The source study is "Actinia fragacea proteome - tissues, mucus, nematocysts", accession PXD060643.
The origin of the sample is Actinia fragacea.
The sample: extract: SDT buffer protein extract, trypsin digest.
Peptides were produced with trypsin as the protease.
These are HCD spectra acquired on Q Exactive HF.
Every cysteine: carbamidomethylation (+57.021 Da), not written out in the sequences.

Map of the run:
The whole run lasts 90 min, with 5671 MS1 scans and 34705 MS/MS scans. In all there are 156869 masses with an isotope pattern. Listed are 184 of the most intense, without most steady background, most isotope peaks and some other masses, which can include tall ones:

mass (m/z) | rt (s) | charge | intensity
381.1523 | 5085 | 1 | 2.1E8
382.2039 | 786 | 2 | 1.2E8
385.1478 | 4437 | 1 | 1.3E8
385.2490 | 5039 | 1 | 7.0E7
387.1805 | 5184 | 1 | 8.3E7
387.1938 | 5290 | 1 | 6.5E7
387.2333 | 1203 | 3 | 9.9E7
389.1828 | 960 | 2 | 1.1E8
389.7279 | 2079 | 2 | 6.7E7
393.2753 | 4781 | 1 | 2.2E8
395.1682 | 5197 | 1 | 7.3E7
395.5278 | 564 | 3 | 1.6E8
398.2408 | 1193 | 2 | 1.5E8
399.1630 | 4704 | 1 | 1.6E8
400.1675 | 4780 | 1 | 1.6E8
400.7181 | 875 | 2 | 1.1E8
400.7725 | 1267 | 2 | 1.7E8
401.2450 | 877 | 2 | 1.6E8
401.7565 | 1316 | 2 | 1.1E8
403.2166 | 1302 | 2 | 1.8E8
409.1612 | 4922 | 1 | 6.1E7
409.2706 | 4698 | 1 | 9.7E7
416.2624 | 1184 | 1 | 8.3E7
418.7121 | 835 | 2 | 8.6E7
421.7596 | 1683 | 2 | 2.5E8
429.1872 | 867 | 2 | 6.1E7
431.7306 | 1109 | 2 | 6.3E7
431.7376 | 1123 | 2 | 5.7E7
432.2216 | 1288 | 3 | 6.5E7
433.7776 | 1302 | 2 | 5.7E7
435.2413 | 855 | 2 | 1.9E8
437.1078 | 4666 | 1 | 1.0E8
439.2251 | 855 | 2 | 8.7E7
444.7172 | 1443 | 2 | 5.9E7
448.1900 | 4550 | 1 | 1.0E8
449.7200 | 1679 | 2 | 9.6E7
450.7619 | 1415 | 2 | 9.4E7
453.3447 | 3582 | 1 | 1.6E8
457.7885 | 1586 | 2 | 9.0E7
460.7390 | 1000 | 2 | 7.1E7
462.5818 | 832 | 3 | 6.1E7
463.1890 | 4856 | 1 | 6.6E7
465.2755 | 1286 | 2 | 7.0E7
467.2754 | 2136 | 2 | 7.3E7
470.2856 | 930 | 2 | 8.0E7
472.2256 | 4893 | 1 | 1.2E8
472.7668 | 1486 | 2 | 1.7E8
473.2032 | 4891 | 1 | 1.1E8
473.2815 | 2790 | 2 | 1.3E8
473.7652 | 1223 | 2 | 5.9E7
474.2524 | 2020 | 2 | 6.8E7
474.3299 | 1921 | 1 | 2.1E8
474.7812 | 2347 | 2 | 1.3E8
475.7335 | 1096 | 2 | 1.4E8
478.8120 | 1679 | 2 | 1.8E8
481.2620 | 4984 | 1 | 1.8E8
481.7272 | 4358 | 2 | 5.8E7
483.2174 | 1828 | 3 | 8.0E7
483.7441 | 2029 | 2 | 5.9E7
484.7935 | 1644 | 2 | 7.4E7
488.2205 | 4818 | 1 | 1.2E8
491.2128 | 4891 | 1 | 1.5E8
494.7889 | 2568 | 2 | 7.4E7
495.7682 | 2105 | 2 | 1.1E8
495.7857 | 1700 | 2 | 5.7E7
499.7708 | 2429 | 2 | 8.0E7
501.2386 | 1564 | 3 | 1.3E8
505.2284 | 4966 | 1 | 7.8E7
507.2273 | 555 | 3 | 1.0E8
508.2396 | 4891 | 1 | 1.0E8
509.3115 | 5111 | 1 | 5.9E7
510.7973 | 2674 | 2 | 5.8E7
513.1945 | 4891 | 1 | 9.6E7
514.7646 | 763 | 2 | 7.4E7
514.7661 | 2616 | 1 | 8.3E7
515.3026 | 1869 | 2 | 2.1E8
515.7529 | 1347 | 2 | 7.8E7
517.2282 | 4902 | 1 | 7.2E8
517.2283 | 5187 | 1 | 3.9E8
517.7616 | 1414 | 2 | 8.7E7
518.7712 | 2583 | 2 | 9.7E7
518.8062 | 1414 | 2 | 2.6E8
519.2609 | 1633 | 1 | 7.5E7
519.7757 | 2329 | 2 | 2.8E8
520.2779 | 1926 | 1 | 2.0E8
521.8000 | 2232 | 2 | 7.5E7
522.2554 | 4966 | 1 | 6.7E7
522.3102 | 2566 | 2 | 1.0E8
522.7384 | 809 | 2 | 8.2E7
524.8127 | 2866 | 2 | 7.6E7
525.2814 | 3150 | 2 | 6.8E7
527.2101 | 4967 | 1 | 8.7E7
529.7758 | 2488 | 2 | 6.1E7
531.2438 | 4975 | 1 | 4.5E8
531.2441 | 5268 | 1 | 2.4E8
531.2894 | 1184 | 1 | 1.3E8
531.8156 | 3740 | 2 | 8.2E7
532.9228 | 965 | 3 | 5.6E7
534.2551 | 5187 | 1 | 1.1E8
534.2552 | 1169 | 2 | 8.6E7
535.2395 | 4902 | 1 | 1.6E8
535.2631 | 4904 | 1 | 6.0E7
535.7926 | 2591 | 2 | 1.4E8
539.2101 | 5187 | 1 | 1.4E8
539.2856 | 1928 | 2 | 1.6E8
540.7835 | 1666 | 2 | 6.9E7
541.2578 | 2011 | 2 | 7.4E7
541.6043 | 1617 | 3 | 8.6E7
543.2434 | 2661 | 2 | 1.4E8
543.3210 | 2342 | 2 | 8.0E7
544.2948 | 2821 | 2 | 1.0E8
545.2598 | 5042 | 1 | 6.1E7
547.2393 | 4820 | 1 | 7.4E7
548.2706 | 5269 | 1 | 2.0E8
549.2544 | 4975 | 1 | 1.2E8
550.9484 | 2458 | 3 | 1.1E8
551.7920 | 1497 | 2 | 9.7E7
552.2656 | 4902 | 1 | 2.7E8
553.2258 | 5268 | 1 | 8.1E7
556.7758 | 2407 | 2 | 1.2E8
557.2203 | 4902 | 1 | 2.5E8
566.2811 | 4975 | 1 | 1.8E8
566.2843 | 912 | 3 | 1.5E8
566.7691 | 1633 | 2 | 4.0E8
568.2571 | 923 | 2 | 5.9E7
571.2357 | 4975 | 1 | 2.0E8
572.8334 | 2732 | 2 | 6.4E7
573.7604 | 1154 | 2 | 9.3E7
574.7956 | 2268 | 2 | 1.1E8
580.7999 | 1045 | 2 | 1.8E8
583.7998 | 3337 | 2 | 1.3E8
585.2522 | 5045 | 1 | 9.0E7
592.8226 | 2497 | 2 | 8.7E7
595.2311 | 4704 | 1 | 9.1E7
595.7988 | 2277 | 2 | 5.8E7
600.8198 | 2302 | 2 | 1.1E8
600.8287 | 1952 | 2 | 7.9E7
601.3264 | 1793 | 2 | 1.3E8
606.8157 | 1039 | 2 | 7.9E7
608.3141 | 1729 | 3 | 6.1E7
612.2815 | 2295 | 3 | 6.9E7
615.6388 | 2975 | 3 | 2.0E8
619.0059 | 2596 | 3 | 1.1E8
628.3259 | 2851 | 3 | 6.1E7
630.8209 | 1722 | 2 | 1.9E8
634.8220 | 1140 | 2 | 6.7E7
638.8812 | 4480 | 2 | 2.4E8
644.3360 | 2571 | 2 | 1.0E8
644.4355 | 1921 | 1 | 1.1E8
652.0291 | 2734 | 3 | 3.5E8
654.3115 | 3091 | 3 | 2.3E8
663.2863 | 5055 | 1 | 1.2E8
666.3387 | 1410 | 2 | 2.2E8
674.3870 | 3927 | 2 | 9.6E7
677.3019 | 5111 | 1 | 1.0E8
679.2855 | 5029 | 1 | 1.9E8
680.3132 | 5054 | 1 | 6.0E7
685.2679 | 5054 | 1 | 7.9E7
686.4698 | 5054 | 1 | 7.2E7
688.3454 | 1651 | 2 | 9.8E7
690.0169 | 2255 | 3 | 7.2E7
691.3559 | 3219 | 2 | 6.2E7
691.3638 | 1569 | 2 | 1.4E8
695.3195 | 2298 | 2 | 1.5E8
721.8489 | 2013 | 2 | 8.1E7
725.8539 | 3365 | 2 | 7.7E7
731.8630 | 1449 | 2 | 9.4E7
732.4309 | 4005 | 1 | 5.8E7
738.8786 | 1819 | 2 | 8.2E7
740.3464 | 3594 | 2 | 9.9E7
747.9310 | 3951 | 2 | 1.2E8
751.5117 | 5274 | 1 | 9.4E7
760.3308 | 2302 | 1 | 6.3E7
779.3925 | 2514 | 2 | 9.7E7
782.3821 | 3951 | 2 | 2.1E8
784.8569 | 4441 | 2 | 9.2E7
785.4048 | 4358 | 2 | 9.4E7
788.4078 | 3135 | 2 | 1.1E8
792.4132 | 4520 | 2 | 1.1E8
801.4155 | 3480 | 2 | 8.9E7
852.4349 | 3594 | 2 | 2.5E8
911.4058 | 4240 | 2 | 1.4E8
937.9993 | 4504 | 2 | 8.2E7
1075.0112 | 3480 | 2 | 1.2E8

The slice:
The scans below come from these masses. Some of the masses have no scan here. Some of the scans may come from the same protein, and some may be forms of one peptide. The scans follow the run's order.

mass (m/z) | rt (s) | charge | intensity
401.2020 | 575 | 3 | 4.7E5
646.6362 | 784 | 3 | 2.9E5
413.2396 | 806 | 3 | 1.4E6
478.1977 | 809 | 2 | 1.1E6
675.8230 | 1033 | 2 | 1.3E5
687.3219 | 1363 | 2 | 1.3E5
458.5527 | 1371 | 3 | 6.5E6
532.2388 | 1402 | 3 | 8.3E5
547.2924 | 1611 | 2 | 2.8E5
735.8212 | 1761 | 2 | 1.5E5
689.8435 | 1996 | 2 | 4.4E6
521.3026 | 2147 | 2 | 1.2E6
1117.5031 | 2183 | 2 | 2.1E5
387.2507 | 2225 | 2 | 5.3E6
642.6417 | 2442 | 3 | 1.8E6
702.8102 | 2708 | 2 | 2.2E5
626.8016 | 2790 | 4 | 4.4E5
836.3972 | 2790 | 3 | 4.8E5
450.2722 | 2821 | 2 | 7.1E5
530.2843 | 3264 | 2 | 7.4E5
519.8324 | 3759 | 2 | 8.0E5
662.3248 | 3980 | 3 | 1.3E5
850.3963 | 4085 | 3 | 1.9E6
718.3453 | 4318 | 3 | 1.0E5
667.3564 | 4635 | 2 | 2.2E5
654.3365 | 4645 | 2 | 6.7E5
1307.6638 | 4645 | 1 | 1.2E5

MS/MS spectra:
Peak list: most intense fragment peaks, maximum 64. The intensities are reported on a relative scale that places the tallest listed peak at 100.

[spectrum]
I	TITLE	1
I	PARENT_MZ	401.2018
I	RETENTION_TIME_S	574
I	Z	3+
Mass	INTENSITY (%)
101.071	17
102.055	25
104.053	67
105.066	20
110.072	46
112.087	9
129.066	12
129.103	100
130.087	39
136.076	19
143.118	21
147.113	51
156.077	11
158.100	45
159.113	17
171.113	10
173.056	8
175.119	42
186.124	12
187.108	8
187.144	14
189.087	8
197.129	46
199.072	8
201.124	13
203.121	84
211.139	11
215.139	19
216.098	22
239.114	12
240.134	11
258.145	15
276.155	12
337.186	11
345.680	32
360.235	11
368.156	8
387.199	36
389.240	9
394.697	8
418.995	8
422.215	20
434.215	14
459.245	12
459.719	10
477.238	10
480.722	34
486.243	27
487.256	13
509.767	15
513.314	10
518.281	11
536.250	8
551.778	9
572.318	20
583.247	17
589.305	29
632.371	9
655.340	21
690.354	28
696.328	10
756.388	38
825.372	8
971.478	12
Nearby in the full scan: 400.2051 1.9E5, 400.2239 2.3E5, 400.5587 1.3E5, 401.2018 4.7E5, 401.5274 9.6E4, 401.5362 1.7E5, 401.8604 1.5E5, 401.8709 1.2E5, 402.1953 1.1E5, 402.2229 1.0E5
Candidates:
  MVSQTHEIEK: 0.99
Interpreted peaks:
147.113	y1 +K
276.155	y2 +E
389.240	y3 +I
518.281	y4 +E
655.340	y5 +H
756.388	y6 +T
971.478	y8 +SQ
486.243	y8 2+
129.103	y1-H2O
130.087	y1-NH3
258.145	y2-H2O
434.215	y7-NH3 2+
477.238	y8-H2O 2+
203.121	a2
368.156	int(THE)
101.071	imm(Q)
102.055	imm(E)
104.053	imm(M)
110.072	imm(H)

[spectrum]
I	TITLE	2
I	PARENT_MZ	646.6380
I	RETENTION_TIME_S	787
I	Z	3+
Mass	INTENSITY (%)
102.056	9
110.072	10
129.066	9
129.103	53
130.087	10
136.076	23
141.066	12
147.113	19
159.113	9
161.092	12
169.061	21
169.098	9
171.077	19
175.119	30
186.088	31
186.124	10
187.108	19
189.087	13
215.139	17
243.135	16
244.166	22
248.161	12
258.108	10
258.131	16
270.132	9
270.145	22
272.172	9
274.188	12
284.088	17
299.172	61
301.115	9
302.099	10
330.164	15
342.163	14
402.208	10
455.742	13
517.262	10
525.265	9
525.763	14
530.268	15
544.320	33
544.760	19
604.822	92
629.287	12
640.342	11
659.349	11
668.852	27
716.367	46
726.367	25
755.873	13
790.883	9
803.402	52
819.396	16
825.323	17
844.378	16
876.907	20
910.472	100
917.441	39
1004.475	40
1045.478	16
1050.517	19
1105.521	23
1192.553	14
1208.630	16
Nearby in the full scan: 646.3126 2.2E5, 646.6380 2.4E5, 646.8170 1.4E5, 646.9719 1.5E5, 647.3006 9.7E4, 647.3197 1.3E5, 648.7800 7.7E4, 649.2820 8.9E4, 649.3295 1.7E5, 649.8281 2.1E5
Candidates:
  GQDGEDGAP(+15.99)GKP(+15.99)GPIGAP(+15.99)GGR: 0.70
Interpreted peaks:
175.119	y1 +R
402.208	y4 +P(+15.99)GG
530.268	y6 +GA
910.472	y10
455.742	y10 2+
1208.630	y13 +P(+15.99)GK
604.822	y13 2+
640.342	y14 2+ +A
668.852	y15 2+ +G
726.367	y16 2+ +D
790.883	y17 2+ +E
819.396	y18 2+ +G
876.907	y19 2+ +D
186.088	b2 +GQ
301.115	b3 +D
169.061	b2-NH3
284.088	b3-NH3
299.172	int(P(+15.99)GK)
302.099	int(DGE)
102.056	imm(E)

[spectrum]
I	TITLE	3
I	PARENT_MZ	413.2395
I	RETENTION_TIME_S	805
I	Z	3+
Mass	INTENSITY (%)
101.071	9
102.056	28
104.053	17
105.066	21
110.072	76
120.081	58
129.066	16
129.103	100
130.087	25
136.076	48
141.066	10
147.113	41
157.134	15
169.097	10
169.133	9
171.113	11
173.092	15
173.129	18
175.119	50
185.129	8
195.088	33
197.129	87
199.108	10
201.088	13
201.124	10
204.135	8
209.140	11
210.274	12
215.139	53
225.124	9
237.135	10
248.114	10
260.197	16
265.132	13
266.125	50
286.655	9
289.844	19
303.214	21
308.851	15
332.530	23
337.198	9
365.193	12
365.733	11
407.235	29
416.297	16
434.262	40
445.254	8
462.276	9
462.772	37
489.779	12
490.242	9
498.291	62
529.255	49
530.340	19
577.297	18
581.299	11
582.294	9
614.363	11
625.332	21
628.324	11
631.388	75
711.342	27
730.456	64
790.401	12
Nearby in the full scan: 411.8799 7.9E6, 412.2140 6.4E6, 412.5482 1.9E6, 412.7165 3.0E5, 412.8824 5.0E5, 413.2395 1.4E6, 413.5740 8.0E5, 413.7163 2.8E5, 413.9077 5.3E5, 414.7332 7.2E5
Candidates:
  ELAGHVTNLKR: 0.99
Interpreted peaks:
175.119	y1 +R
303.214	y2 +K
416.297	y3 +L
530.340	y4 +N
631.388	y5 +T
730.456	y6 +V
365.733	y6 2+
434.262	y7 2+ +H
462.772	y8 2+ +G
308.851	y8 3+
498.291	y9 2+ +A
332.530	y9 3+
614.363	y5-NH3
489.779	y9-NH3 2+
225.124	b2-H2O
490.242	b5-H2O
102.056	a1
215.139	a2
407.235	p-H2O 3+
266.125	int(AGH)
365.193	int(AGHV)
110.072	imm(H)

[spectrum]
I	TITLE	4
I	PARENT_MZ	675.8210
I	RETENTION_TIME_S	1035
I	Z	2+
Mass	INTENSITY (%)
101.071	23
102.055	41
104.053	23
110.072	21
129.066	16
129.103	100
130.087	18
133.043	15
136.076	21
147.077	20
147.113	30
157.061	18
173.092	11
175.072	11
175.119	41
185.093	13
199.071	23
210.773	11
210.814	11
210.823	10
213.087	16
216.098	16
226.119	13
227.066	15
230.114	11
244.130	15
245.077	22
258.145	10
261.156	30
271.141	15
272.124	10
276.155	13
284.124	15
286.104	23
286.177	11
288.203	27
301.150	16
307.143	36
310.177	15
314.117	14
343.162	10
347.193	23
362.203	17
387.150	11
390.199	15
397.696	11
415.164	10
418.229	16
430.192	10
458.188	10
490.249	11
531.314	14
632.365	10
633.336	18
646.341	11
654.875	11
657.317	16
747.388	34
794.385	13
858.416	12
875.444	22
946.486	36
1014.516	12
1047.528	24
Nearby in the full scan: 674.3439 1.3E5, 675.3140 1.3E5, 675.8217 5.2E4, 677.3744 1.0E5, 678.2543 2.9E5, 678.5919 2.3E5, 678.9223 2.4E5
Candidates:
  SSETAQTDLAAEK: 0.90
Interpreted peaks:
147.113	y1 +K
276.155	y2 +E
347.193	y3 +A
418.229	y4 +A
531.314	y5 +L
646.341	y6 +D
747.388	y7 +T
875.444	y8 +Q
946.486	y9 +A
1047.528	y10 +T
175.072	b2 +SS
129.103	y1-H2O
130.087	y1-NH3
258.145	y2-H2O
858.416	y8-NH3
157.061	b2-H2O
286.104	b3-H2O
387.150	b4-H2O
458.188	b5-H2O
147.077	a2
272.124	int(AAE)
301.150	int(TAQ)
430.192	int(ETAQ)
101.071	imm(Q)
102.055	imm(E)

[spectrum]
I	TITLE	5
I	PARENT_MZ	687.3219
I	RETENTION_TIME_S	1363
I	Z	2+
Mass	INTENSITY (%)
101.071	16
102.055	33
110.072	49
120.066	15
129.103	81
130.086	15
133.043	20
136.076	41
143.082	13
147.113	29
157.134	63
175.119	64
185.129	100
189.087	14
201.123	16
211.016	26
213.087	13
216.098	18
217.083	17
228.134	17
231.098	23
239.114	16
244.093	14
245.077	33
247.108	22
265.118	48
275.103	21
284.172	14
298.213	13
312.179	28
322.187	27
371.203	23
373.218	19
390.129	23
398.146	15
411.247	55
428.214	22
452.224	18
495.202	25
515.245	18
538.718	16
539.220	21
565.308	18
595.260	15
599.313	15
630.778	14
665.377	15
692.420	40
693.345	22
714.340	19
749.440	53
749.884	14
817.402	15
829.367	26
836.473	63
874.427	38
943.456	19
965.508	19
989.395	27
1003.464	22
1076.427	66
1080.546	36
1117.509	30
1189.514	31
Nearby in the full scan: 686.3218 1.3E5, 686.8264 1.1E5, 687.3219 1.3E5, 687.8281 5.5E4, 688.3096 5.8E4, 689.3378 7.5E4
Candidates:
  IALSCDDVESHK: 0.99
Interpreted peaks:
147.113	y1 +K
284.172	y2 +H
371.203	y3 +S
599.313	y5 +VE
714.340	y6 +D
829.367	y7 +D
989.395	y8 +C
495.202	y8 2+
1076.427	y9 +S
538.718	y9 2+
1189.514	y10 +L
595.260	y10 2+
630.778	y11 2+ +A
185.129	b2 +IA
298.213	b3 +L
129.103	y1-H2O
130.086	y1-NH3
157.134	a2
102.055	imm(E)
110.072	imm(H)
133.043	imm(C(cam))
539.220	y9 2+ 13C

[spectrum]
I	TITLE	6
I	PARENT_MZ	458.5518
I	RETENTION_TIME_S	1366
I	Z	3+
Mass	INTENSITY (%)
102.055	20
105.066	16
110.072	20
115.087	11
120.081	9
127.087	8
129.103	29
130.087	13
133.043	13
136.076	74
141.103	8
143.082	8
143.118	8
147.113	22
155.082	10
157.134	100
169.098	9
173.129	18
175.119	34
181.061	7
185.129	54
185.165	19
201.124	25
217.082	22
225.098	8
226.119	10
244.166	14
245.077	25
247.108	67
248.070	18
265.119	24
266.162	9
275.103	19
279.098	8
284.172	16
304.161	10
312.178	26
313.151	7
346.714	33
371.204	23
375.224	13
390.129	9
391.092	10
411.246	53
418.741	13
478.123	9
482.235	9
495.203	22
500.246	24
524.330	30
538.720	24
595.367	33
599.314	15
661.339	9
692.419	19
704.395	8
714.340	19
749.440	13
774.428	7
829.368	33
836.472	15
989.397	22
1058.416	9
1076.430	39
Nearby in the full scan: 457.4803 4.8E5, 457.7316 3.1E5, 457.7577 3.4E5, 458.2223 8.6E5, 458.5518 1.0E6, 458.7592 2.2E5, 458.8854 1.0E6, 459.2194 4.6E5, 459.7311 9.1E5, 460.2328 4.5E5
The same neutral mass as scan 5, in a different charge state and at about the same time. The peaks in common include scan 5's y3, y5, y6, y7, y8, y8 2+, y9 and y9 2+.
Candidates:
  IALSCDDVESHK: 0.99
Interpreted peaks:
147.113	y1 +K
284.172	y2 +H
371.204	y3 +S
500.246	y4 +E
599.314	y5 +V
714.340	y6 +D
829.368	y7 +D
989.397	y8 +C
495.203	y8 2+
1076.430	y9 +S
538.720	y9 2+
185.129	b2 +IA
129.103	y1-H2O
130.087	y1-NH3
266.162	y2-H2O
482.235	y4-H2O
1058.416	y9-H2O
157.134	a2
391.092	int(CDD)
478.123	int(SCDD)
102.055	imm(E)
110.072	imm(H)
133.043	imm(C(cam))

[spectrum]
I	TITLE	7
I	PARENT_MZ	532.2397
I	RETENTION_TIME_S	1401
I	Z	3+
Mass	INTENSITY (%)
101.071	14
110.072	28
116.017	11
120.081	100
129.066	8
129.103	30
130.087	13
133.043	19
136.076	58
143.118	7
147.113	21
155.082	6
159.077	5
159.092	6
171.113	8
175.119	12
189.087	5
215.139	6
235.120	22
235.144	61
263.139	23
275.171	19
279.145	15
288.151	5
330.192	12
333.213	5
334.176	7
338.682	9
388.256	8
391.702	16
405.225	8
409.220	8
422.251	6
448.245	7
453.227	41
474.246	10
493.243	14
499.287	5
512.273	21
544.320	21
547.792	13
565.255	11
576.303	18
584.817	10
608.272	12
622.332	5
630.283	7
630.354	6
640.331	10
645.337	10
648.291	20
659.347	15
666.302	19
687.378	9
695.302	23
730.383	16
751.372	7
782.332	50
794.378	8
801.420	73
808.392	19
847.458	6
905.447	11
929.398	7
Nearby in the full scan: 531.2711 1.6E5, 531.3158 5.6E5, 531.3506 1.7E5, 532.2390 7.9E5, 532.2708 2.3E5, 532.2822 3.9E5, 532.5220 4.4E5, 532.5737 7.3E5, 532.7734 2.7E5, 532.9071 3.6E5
Candidates:
  HPLGCTFSSDCSVK: 0.99
Interpreted peaks:
147.113	y1 +K
333.213	y3 +SV
493.243	y4 +C
608.272	y5 +D
695.302	y6 +S
782.332	y7 +S
929.398	y8 +F
235.120	b2 +HP
405.225	b4 +LG
565.255	b5 +C
666.302	b6 +T
129.103	y1-H2O
130.087	y1-NH3
330.192	b3-H2O
648.291	b6-H2O
110.072	imm(H)
120.081	imm(F)
133.043	imm(C(cam))

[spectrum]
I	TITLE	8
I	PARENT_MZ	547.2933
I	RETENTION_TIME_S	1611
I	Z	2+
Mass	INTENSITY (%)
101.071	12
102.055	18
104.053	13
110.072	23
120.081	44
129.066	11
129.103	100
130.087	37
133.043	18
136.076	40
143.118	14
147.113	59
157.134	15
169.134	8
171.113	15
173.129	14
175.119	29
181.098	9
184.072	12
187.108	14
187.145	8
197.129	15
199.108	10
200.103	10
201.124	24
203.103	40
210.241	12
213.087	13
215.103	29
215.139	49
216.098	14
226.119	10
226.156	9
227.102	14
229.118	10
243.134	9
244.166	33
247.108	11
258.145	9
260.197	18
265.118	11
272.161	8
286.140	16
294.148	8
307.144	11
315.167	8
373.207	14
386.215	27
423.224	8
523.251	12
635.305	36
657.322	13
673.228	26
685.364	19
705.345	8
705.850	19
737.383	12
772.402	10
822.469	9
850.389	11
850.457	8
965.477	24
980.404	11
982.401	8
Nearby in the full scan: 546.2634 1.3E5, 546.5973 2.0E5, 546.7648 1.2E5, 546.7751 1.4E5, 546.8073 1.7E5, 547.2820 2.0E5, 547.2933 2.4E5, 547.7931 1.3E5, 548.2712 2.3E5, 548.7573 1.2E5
Candidates:
  KDTMNMILK: 0.99
Interpreted peaks:
147.113	y1 +K
260.197	y2 +L
850.457	y7
965.477	y8 +D
129.103	y1-H2O
130.087	y1-NH3
226.119	b2-H2O
227.102	b2-NH3
104.053	imm(M)

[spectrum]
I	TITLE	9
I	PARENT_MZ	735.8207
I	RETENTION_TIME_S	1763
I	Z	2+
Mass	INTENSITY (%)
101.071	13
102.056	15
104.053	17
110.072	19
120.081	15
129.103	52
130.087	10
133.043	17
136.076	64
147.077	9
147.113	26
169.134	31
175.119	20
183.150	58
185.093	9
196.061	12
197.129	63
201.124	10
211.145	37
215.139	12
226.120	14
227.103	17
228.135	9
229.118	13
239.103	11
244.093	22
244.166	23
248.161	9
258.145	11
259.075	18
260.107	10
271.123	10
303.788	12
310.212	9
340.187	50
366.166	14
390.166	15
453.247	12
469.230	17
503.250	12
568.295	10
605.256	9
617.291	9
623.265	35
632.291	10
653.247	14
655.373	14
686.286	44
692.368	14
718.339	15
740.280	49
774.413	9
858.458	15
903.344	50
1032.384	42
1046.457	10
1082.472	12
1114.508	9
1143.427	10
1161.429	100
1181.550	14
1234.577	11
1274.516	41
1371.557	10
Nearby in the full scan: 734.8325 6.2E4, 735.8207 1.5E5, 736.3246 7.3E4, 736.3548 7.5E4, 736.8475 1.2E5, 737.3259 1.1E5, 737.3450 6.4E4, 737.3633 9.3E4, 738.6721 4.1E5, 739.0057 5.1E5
Candidates:
  VPIEEYSSCACR: 0.99
Interpreted peaks:
175.119	y1 +R
653.247	y5
740.280	y6 +S
903.344	y7 +Y
1032.384	y8 +E
1161.429	y9 +E
1274.516	y10 +I
1371.557	y11 +P
686.286	y11 2+
197.129	b2 +VP
310.212	b3 +I
568.295	b5 +EE
1143.427	y9-H2O
169.134	a2
183.150	int(PI-CO)
211.145	int(PI)
340.187	int(PIE)
469.230	int(PIEE)
632.291	int(PIEEY)
102.056	imm(E)
133.043	imm(C(cam))
136.076	imm(Y)

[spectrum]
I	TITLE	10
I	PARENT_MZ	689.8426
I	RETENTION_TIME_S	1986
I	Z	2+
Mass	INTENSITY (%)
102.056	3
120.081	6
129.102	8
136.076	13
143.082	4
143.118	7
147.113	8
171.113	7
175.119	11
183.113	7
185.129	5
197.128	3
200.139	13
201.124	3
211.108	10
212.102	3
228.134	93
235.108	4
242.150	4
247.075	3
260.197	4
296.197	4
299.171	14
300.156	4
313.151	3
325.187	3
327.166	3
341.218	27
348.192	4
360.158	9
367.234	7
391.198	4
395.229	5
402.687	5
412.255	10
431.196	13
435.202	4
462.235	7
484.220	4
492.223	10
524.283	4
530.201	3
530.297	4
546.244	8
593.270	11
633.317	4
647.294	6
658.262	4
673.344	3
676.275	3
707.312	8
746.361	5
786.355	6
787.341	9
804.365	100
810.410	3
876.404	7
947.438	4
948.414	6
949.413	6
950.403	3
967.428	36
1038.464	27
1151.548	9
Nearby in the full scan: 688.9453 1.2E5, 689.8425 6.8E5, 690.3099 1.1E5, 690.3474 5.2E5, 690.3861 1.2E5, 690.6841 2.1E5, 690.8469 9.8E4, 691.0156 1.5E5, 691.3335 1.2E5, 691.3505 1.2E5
Candidates:
  LNIAYPNTGCQK: 0.99
Interpreted peaks:
147.113	y1 +K
435.202	y3 +CQ
492.223	y4 +G
593.270	y5 +T
707.312	y6 +N
804.365	y7 +P
402.687	y7 2+
967.428	y8 +Y
484.220	y8 2+
1038.464	y9 +A
1151.548	y10 +I
228.134	b2 +LN
341.218	b3 +I
412.255	b4 +A
129.102	y1-H2O
786.355	y7-H2O
787.341	y7-NH3
949.413	y8-H2O
950.403	y8-NH3
211.108	b2-NH3
395.229	b4-NH3
200.139	a2
185.129	int(IA)
212.102	int(PN)
235.108	int(AY)
299.171	int(NIA)
313.151	int(PNT)
348.192	int(IAY)
462.235	int(NIAY)
530.201	int(PNTGC)
658.262	int(PNTGCQ)
136.076	imm(Y)

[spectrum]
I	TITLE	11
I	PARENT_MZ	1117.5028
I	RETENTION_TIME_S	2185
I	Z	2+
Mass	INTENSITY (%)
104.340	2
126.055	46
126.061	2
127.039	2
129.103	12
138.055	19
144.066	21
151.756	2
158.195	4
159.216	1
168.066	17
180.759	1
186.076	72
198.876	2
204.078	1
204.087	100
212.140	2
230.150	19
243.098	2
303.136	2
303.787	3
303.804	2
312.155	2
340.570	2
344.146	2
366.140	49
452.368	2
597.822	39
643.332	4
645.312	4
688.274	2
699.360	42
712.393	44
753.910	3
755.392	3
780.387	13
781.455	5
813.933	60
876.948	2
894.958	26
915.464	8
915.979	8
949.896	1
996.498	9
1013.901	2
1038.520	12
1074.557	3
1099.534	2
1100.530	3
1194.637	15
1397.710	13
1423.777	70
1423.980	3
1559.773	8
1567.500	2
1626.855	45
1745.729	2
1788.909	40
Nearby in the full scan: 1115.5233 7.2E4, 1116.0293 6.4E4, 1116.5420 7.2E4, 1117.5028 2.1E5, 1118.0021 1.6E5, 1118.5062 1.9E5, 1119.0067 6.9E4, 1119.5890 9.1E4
Candidates: no reliable match

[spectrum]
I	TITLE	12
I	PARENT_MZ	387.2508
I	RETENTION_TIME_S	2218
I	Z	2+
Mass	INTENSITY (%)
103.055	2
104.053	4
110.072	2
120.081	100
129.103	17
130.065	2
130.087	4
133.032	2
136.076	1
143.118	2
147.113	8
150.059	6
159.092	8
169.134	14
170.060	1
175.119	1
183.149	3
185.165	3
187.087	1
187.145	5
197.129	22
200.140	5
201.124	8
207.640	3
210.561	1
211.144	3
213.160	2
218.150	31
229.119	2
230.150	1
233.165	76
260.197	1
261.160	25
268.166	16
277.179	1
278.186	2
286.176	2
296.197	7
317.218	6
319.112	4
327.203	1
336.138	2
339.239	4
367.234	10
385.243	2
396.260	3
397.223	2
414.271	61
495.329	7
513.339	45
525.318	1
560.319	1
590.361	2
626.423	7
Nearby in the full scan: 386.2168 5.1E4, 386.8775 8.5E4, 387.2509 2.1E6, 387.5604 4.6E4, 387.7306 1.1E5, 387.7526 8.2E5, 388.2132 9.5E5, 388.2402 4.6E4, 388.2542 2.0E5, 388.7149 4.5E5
Candidates:
  FLVVPAK: 0.45
  FLVPVAK: 0.35
Two adjacent residues could be the other way round.
Interpreted peaks (top candidate):
147.113	y1 +K
218.150	y2 +A
414.271	y4 +VP
207.640	y4 2+
513.339	y5 +V
626.423	y6 +L
261.160	b2 +FL
129.103	y1-H2O
130.087	y1-NH3
200.140	y2-H2O
201.124	y2-NH3
396.260	y4-H2O
233.165	a2
169.134	int(VP-CO)
185.165	int(LV-CO)
197.129	int(VP)
213.160	int(LV)
268.166	int(VPA)
296.197	int(VVP)
367.234	int(VVPA)
120.081	imm(F)

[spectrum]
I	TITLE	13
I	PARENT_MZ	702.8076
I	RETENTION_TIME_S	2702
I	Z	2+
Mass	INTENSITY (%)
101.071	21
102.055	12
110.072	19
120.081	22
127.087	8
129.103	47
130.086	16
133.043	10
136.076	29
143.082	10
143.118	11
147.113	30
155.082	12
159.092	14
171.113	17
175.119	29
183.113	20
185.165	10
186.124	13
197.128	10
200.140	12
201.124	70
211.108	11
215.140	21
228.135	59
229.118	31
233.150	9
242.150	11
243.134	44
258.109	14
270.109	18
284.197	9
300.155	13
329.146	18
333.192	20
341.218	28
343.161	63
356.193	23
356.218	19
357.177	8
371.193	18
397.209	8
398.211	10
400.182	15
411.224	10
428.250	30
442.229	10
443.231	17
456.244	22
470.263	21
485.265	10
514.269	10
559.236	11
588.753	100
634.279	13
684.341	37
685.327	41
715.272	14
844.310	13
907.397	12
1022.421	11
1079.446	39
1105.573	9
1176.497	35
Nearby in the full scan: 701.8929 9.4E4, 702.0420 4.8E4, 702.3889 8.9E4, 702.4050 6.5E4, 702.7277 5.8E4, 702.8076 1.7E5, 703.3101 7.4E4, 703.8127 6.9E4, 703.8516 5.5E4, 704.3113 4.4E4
Candidates:
  EVPGDCLGDEWK: 0.99
Interpreted peaks:
147.113	y1 +K
333.192	y2 +W
634.279	y5 +GDE
907.397	y7 +CL
1022.421	y8 +D
1079.446	y9 +G
1176.497	y10 +P
588.753	y10 2+
229.118	b2 +EV
129.103	y1-H2O
130.086	y1-NH3
211.108	b2-H2O
102.055	a1
201.124	a2
270.109	int(PGD)
133.043	imm(C(cam))
159.092	imm(W)

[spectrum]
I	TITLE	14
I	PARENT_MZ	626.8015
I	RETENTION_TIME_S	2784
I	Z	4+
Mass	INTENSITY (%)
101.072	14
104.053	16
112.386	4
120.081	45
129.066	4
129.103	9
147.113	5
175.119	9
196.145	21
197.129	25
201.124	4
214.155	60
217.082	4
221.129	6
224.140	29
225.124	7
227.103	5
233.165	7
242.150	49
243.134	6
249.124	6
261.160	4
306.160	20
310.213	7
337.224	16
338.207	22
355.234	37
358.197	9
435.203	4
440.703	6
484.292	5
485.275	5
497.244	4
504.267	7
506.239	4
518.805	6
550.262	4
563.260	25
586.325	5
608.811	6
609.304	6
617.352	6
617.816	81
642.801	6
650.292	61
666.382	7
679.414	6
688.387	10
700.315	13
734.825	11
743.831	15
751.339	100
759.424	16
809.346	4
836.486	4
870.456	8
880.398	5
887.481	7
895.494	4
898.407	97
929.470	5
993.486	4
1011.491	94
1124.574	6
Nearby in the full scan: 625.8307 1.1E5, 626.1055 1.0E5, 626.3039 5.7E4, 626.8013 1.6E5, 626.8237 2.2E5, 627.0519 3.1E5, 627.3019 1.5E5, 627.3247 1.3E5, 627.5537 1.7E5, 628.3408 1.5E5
Candidates:
  KPERDEWGTGQDSMQAALDLEK: 0.90
Interpreted peaks:
147.113	y1 +K
504.267	y4 +DLE
617.352	y5 +L
688.387	y6 +A
759.424	y7 +A
887.481	y8 +Q
550.262	b9 2+
642.801	b11 2+ +GQ
700.315	b12 2+ +D
743.831	b13 2+ +S
809.346	b14 2+ +M
129.103	y1-H2O
870.456	y8-NH3
609.304	b5-NH3
734.825	b13-H2O 2+
101.072	imm(Q)
104.053	imm(M)

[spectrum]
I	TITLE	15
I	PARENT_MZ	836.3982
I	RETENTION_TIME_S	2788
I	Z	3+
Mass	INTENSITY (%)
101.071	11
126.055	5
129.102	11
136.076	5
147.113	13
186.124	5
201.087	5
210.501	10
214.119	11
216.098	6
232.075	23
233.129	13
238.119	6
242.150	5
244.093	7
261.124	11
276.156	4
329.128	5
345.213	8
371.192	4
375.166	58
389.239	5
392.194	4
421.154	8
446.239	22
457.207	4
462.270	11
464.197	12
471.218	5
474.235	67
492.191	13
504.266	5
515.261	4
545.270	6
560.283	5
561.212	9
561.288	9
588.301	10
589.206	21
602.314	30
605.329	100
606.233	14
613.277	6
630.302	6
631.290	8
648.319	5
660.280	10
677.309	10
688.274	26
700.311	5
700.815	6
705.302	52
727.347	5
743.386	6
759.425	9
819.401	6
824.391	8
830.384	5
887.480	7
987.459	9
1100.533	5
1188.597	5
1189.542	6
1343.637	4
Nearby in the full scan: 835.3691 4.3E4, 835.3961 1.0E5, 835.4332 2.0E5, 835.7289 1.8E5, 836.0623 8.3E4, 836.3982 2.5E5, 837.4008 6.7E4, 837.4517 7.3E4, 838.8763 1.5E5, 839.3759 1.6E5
Candidates:
  KPERDEWGTGQDSMQAALDLEK with an M+3 precursor: 0.85
Interpreted peaks:
147.113	y1 +K
276.156	y2 +E
389.239	y3 +L
504.266	y4 +D
759.425	y7 +AAL
887.480	y8 +Q
700.311	b12 2+
129.102	y1-H2O
101.071	imm(Q)
700.815	b12 2+ 13C

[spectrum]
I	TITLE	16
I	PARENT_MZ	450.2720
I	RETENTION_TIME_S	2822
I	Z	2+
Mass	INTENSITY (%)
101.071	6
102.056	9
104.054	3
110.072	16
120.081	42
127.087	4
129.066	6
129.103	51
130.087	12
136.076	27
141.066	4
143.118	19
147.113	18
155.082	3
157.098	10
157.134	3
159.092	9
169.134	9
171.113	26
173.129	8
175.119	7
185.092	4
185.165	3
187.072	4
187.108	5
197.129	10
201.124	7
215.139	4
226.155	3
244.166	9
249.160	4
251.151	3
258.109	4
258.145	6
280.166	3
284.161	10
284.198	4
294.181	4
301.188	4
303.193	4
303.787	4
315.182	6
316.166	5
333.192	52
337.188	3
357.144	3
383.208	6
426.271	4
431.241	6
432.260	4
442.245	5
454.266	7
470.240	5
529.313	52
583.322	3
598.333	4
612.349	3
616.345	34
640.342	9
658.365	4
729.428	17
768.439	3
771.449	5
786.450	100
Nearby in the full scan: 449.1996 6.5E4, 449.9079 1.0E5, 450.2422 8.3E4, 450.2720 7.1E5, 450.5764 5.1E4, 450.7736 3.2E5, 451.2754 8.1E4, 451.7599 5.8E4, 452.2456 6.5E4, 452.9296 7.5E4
Candidates:
  IGLSPVWK: 0.99
Interpreted peaks:
147.113	y1 +K
333.192	y2 +W
432.260	y3 +V
529.313	y4 +P
616.345	y5 +S
729.428	y6 +L
786.450	y7 +G
171.113	b2 +IG
284.198	b3 +L
129.103	y1-H2O
130.087	y1-NH3
315.182	y2-H2O
316.166	y2-NH3
598.333	y5-H2O
768.439	y7-H2O
143.118	a2
157.098	int(SP-CO)
169.134	int(PV-CO)
173.129	int(LS-CO)
185.092	int(SP)
197.129	int(PV)
201.124	int(LS)
258.145	int(GLS)
284.161	int(SPV)
383.208	int(PVW)
470.240	int(SPVW)
159.092	imm(W)

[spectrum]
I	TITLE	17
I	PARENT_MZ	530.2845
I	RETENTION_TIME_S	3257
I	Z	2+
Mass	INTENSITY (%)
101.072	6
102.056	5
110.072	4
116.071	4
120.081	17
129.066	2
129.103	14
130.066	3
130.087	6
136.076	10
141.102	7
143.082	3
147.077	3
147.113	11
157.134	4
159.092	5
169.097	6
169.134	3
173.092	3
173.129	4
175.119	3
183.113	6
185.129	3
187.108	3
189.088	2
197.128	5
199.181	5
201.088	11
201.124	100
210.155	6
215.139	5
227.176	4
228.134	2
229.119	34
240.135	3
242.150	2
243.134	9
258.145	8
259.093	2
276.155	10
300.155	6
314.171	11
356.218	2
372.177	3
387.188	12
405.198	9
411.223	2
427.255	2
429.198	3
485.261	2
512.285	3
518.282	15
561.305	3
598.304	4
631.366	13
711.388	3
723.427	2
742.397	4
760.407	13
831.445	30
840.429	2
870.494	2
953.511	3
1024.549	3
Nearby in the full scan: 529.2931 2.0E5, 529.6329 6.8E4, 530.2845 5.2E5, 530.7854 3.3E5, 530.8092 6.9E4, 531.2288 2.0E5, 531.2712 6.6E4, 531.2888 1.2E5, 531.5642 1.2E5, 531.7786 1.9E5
Candidates:
  DLAEIIEEK: 0.99
Interpreted peaks:
147.113	y1 +K
276.155	y2 +E
405.198	y3 +E
518.282	y4 +I
631.366	y5 +I
760.407	y6 +E
831.445	y7 +A
229.119	b2 +DL
300.155	b3 +A
429.198	b4 +E
129.103	y1-H2O
130.087	y1-NH3
258.145	y2-H2O
387.188	y3-H2O
742.397	y6-H2O
201.124	a2
157.134	int(LA-CO)
173.092	int(AE-CO)
185.129	int(LA)
199.181	int(II-CO)
201.088	int(AE)
215.139	int(EI-CO)
227.176	int(II)
243.134	int(EI)
259.093	int(EE)
314.171	int(LAE)
356.218	int(EII)
372.177	int(IEE)
427.255	int(LAEI)
485.261	int(EIIE)
102.056	imm(E)

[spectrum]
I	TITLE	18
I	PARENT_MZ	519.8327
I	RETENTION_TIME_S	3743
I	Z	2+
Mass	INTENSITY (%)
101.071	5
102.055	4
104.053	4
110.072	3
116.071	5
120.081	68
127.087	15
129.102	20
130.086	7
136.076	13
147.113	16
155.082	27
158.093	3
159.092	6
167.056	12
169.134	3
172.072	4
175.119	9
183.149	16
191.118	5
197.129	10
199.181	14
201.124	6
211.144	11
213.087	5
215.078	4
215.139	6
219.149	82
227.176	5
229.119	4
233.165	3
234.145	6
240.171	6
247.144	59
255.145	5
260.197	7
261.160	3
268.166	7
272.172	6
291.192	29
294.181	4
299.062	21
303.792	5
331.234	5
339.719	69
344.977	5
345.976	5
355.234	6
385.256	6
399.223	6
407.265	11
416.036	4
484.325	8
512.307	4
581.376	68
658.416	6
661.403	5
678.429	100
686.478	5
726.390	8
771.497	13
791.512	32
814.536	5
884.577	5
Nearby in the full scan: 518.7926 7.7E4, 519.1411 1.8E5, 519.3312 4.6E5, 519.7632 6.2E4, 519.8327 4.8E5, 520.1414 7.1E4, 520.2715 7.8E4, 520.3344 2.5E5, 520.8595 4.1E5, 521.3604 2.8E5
Candidates:
  GPILDIVALK: 0.85
Interpreted peaks:
147.113	y1 +K
260.197	y2 +L
331.234	y3 +A
658.416	y6 +DIV
771.497	y7 +L
884.577	y8 +I
155.082	b2 +GP
268.166	b3 +I
129.102	y1-H2O
130.086	y1-NH3
127.087	a2
240.171	a3

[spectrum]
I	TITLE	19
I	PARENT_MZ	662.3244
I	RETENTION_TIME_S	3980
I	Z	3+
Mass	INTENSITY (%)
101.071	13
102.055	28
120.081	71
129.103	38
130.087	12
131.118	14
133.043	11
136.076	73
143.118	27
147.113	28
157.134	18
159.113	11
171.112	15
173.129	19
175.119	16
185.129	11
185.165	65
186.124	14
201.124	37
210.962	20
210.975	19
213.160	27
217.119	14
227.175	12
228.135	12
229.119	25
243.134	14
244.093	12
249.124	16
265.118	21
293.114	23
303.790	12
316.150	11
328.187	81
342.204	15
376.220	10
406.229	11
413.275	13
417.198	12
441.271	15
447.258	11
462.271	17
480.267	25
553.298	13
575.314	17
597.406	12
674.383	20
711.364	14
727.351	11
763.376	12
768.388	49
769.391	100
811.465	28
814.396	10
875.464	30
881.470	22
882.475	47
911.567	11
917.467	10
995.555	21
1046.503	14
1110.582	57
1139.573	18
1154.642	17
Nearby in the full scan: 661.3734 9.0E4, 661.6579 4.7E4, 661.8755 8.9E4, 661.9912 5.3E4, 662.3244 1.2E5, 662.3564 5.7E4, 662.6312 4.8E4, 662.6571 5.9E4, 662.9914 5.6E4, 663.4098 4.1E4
Candidates:
  SDITFVEFENEVQAGTAK: 0.98
Interpreted peaks:
147.113	y1 +K
376.220	y4 +GTA
447.258	y5 +A
575.314	y6 +Q
674.383	y7 +V
917.467	y9 +NE
1046.503	y10 +E
316.150	b3 +SDI
417.198	b4 +T
129.103	y1-H2O
130.087	y1-NH3
201.124	y2-NH3
101.071	imm(Q)
102.055	imm(E)
120.081	imm(F)

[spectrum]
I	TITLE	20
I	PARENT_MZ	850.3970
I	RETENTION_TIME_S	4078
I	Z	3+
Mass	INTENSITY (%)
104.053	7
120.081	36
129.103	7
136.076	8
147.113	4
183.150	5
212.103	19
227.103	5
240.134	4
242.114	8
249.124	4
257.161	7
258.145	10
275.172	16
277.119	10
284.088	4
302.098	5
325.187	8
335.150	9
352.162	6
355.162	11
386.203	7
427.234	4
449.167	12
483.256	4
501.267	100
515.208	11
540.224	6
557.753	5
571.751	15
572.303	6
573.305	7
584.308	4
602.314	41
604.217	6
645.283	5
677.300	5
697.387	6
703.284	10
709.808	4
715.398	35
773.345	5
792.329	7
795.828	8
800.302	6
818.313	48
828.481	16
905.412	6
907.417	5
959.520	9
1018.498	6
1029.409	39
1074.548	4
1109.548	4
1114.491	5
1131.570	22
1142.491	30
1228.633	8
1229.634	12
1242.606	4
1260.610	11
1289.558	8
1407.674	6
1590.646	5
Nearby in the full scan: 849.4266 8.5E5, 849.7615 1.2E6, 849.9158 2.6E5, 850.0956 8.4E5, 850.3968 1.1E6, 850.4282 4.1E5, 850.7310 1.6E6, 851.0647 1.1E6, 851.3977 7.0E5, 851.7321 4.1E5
Candidates: no confident match

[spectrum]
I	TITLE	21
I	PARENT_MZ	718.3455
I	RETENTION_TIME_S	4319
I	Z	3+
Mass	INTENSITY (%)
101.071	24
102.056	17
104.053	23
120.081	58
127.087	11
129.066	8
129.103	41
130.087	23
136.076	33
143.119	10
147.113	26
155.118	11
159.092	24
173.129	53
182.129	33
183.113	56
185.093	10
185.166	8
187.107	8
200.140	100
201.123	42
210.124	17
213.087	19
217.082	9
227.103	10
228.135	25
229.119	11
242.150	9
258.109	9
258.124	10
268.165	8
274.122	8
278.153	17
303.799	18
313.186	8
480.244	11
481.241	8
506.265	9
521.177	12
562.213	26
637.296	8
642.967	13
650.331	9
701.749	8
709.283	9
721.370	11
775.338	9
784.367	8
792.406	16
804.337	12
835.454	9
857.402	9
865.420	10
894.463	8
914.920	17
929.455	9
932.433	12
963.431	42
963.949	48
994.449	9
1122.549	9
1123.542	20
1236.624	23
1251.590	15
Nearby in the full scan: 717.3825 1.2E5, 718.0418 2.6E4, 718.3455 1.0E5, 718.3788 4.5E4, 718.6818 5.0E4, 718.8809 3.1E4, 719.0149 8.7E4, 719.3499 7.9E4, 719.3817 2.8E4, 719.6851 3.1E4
Candidates:
  QVPDFSDIEKEDLMEVMK: 0.99
Interpreted peaks:
147.113	y1 +K
278.153	y2 +M
506.265	y4 +EV
637.296	y5 +M
865.420	y7 +DL
994.449	y8 +E
1122.549	y9 +K
1251.590	y10 +E
857.402	y14 2+
914.920	y15 2+ +D
963.431	y16 2+ +P
228.135	b2 +QV
129.103	y1-H2O
130.087	y1-NH3
210.124	b2-H2O
101.071	a1
200.140	a2
562.213	int(PDFSD)
102.056	imm(E)
104.053	imm(M)
120.081	imm(F)

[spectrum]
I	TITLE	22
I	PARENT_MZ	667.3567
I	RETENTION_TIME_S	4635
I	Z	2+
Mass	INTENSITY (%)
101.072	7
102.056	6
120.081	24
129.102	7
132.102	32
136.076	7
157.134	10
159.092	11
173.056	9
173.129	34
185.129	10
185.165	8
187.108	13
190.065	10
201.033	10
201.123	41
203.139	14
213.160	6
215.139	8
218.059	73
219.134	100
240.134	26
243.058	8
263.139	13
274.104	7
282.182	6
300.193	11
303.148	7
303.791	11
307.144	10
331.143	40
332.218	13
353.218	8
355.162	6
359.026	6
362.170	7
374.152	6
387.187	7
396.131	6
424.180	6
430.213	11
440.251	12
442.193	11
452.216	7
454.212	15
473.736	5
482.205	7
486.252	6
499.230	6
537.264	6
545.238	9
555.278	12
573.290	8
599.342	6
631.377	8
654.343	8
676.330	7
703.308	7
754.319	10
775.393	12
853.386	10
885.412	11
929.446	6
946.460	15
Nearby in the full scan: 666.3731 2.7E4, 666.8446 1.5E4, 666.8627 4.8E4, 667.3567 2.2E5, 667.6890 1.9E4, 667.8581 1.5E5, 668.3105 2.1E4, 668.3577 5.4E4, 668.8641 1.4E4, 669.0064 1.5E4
Candidates:
  GCIVDSALSVLSL: 0.99
Interpreted peaks:
132.102	y1 +L
219.134	y2 +S
332.218	y3 +L
218.059	b2 +GC
331.143	b3 +I
430.213	b4 +V
545.238	b5 +D
703.308	b7 +SA
201.123	y2-H2O
885.412	b9-H2O
190.065	a2
303.148	a3
157.134	int(AL-CO)
185.129	int(AL)
185.165	int(IV-CO)
187.108	int(SV)
213.160	int(IV)
274.104	int(DSA)
282.182	int(LSV-H2O)
300.193	int(LSV)
387.187	int(DSAL)

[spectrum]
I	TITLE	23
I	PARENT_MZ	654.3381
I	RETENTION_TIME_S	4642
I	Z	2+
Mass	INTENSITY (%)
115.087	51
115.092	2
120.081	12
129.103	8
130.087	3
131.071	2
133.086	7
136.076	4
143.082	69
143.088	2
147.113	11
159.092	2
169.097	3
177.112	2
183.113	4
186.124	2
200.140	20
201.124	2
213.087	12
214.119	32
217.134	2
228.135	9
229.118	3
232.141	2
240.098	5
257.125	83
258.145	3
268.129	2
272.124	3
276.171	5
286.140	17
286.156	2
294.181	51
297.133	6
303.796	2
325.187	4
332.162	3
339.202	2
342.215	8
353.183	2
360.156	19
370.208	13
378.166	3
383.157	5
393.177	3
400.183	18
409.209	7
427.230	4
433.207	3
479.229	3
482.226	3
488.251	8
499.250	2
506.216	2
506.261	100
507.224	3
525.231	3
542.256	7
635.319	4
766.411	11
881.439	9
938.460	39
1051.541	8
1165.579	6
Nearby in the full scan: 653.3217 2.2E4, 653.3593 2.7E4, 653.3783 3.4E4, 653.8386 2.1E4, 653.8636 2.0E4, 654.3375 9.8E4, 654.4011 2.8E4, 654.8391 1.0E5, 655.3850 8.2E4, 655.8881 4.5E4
Candidates:
  (+43.01)-VNLGDIFPDFK: 0.85
Interpreted peaks:
147.113	y1 +K
294.181	y2 +F
409.209	y3 +D
506.261	y4 +P
766.411	y6 +IF
881.439	y7 +D
938.460	y8 +G
1051.541	y9 +L
1165.579	y10 +N
143.082	b1 +(+43.01)-V
257.125	b2 +N
370.208	b3 +L
427.230	b4 +G
542.256	b5 +D
129.103	y1-H2O
130.087	y1-NH3
276.171	y2-H2O
488.251	y4-H2O
635.319	y5-H2O
240.098	b2-NH3
353.183	b3-NH3
525.231	b5-NH3
115.087	a1
342.215	a3
200.140	int(NL-CO)
201.124	int(DI-CO)
213.087	int(PD)
228.135	int(NL)
229.118	int(DI)
286.140	int(LGD)
360.156	int(FPD)
400.183	int(NLGD)
433.207	int(GDIF)
507.224	int(FPDF)
120.081	imm(F)

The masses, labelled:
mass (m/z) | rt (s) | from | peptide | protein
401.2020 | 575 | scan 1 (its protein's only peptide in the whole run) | MVSQTHEIEK | WASH complex subunit 2-like (A0A6P8HXF4) (rests on one peptide)
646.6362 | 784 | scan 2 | GQDGEDGAP(+15.99)GKP(+15.99)GPIGAP(+15.99)GGR (uncertain) | Collagen alpha-1(I) chain-like (A0A6P8J9T5), if the peptide is right
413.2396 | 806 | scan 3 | ELAGHVTNLKR | Ferritin (A0A6P8I236)
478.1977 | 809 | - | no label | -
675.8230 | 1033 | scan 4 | SSETAQTDLAAEK | Coiled-coil domain-containing protein 170-like (A0A6P8HI49)
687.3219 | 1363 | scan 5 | IALSCDDVESHK | Peroxiredoxin-6-like (A0A6P8IU89)
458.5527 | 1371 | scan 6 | IALSCDDVESHK | Peroxiredoxin-6-like (A0A6P8IU89)
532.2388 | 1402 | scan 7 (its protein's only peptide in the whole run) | HPLGCTFSSDCSVK | Uncharacterized protein LOC116288648 (A0A6P8H768) (rests on one peptide)
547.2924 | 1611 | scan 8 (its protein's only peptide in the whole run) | KDTMNMILK | Ribosomal protein S6 kinase (A0A6P8IWA5) (rests on one peptide)
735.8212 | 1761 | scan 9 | VPIEEYSSCACR | Uncharacterized protein LOC116288635 (A0A6P8H4P1)
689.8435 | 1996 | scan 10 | LNIAYPNTGCQK | 40S ribosomal protein S6 (A0A6P8HP05)
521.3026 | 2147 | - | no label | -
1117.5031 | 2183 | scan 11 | no label | -
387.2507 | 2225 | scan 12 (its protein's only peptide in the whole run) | FLVVPAK (only a guess) | phosphatidylinositol-3,5-bisphosphate 3-phosphatase (A0A6P8IWY2), if the peptide is right (rests on one peptide)
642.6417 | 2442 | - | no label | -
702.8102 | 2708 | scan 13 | EVPGDCLGDEWK | 40S ribosomal protein S6 (A0A6P8HP05)
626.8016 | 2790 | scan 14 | KPERDEWGTGQDSMQAALDLEK | Ferritin (A0A6P8I236)
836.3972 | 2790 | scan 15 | KPERDEWGTGQDSMQAALDLEK with an M+3 precursor | Ferritin (A0A6P8I236)
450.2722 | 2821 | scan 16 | IGLSPVWK | V-type proton ATPase subunit C (A0A6P8I469)
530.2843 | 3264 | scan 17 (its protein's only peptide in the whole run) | DLAEIIEEK | Uncharacterized protein LOC116288602 (A0A6P8HF94) (rests on one peptide)
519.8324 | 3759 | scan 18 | GPILDIVALK | U1 small nuclear ribonucleoprotein A-like isoform X1 (A0A6P8J5F7)
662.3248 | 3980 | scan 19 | SDITFVEFENEVQAGTAK | U1 small nuclear ribonucleoprotein A-like isoform X1 (A0A6P8J5F7)
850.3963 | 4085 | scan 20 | no label | -
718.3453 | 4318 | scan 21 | QVPDFSDIEKEDLMEVMK | Calcium-transporting ATPase (A0A6P8IDH5)
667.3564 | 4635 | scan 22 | GCIVDSALSVLSL | 40S ribosomal protein S6 (A0A6P8HP05)
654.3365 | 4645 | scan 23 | (+43.01)-VNLGDIFPDFK | Peroxiredoxin-6-like (A0A6P8IU89)
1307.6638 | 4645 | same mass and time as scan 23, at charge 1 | (+43.01)-VNLGDIFPDFK | Peroxiredoxin-6-like (A0A6P8IU89)

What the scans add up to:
- Scans 3, 14 and 15: 2 peptides of Ferritin (LOC116295310, A0A6P8I236, Actinia tenebrosa). These scans cover residues 83-104 and 143-153 of its 170 residues.
- Scans 5, 6 and 23: 2 peptides of Peroxiredoxin-6-like (LOC116304834, A0A6P8IU89, Actinia tenebrosa). These scans cover residues 2-12 and 66-77 of its 218 residues.
- Scans 10, 13 and 22: 3 peptides of 40S ribosomal protein S6 (LOC116294612, A0A6P8HP05, Actinia tenebrosa). These scans cover residues 3-14, 35-46 and 99-111 of its 245 residues.
- Scans 18 and 19: 2 peptides of U1 small nuclear ribonucleoprotein A-like isoform X1 (LOC116308596, A0A6P8J5F7, Actinia tenebrosa). These scans cover residues 35-44 and 208-225 of its 246 residues.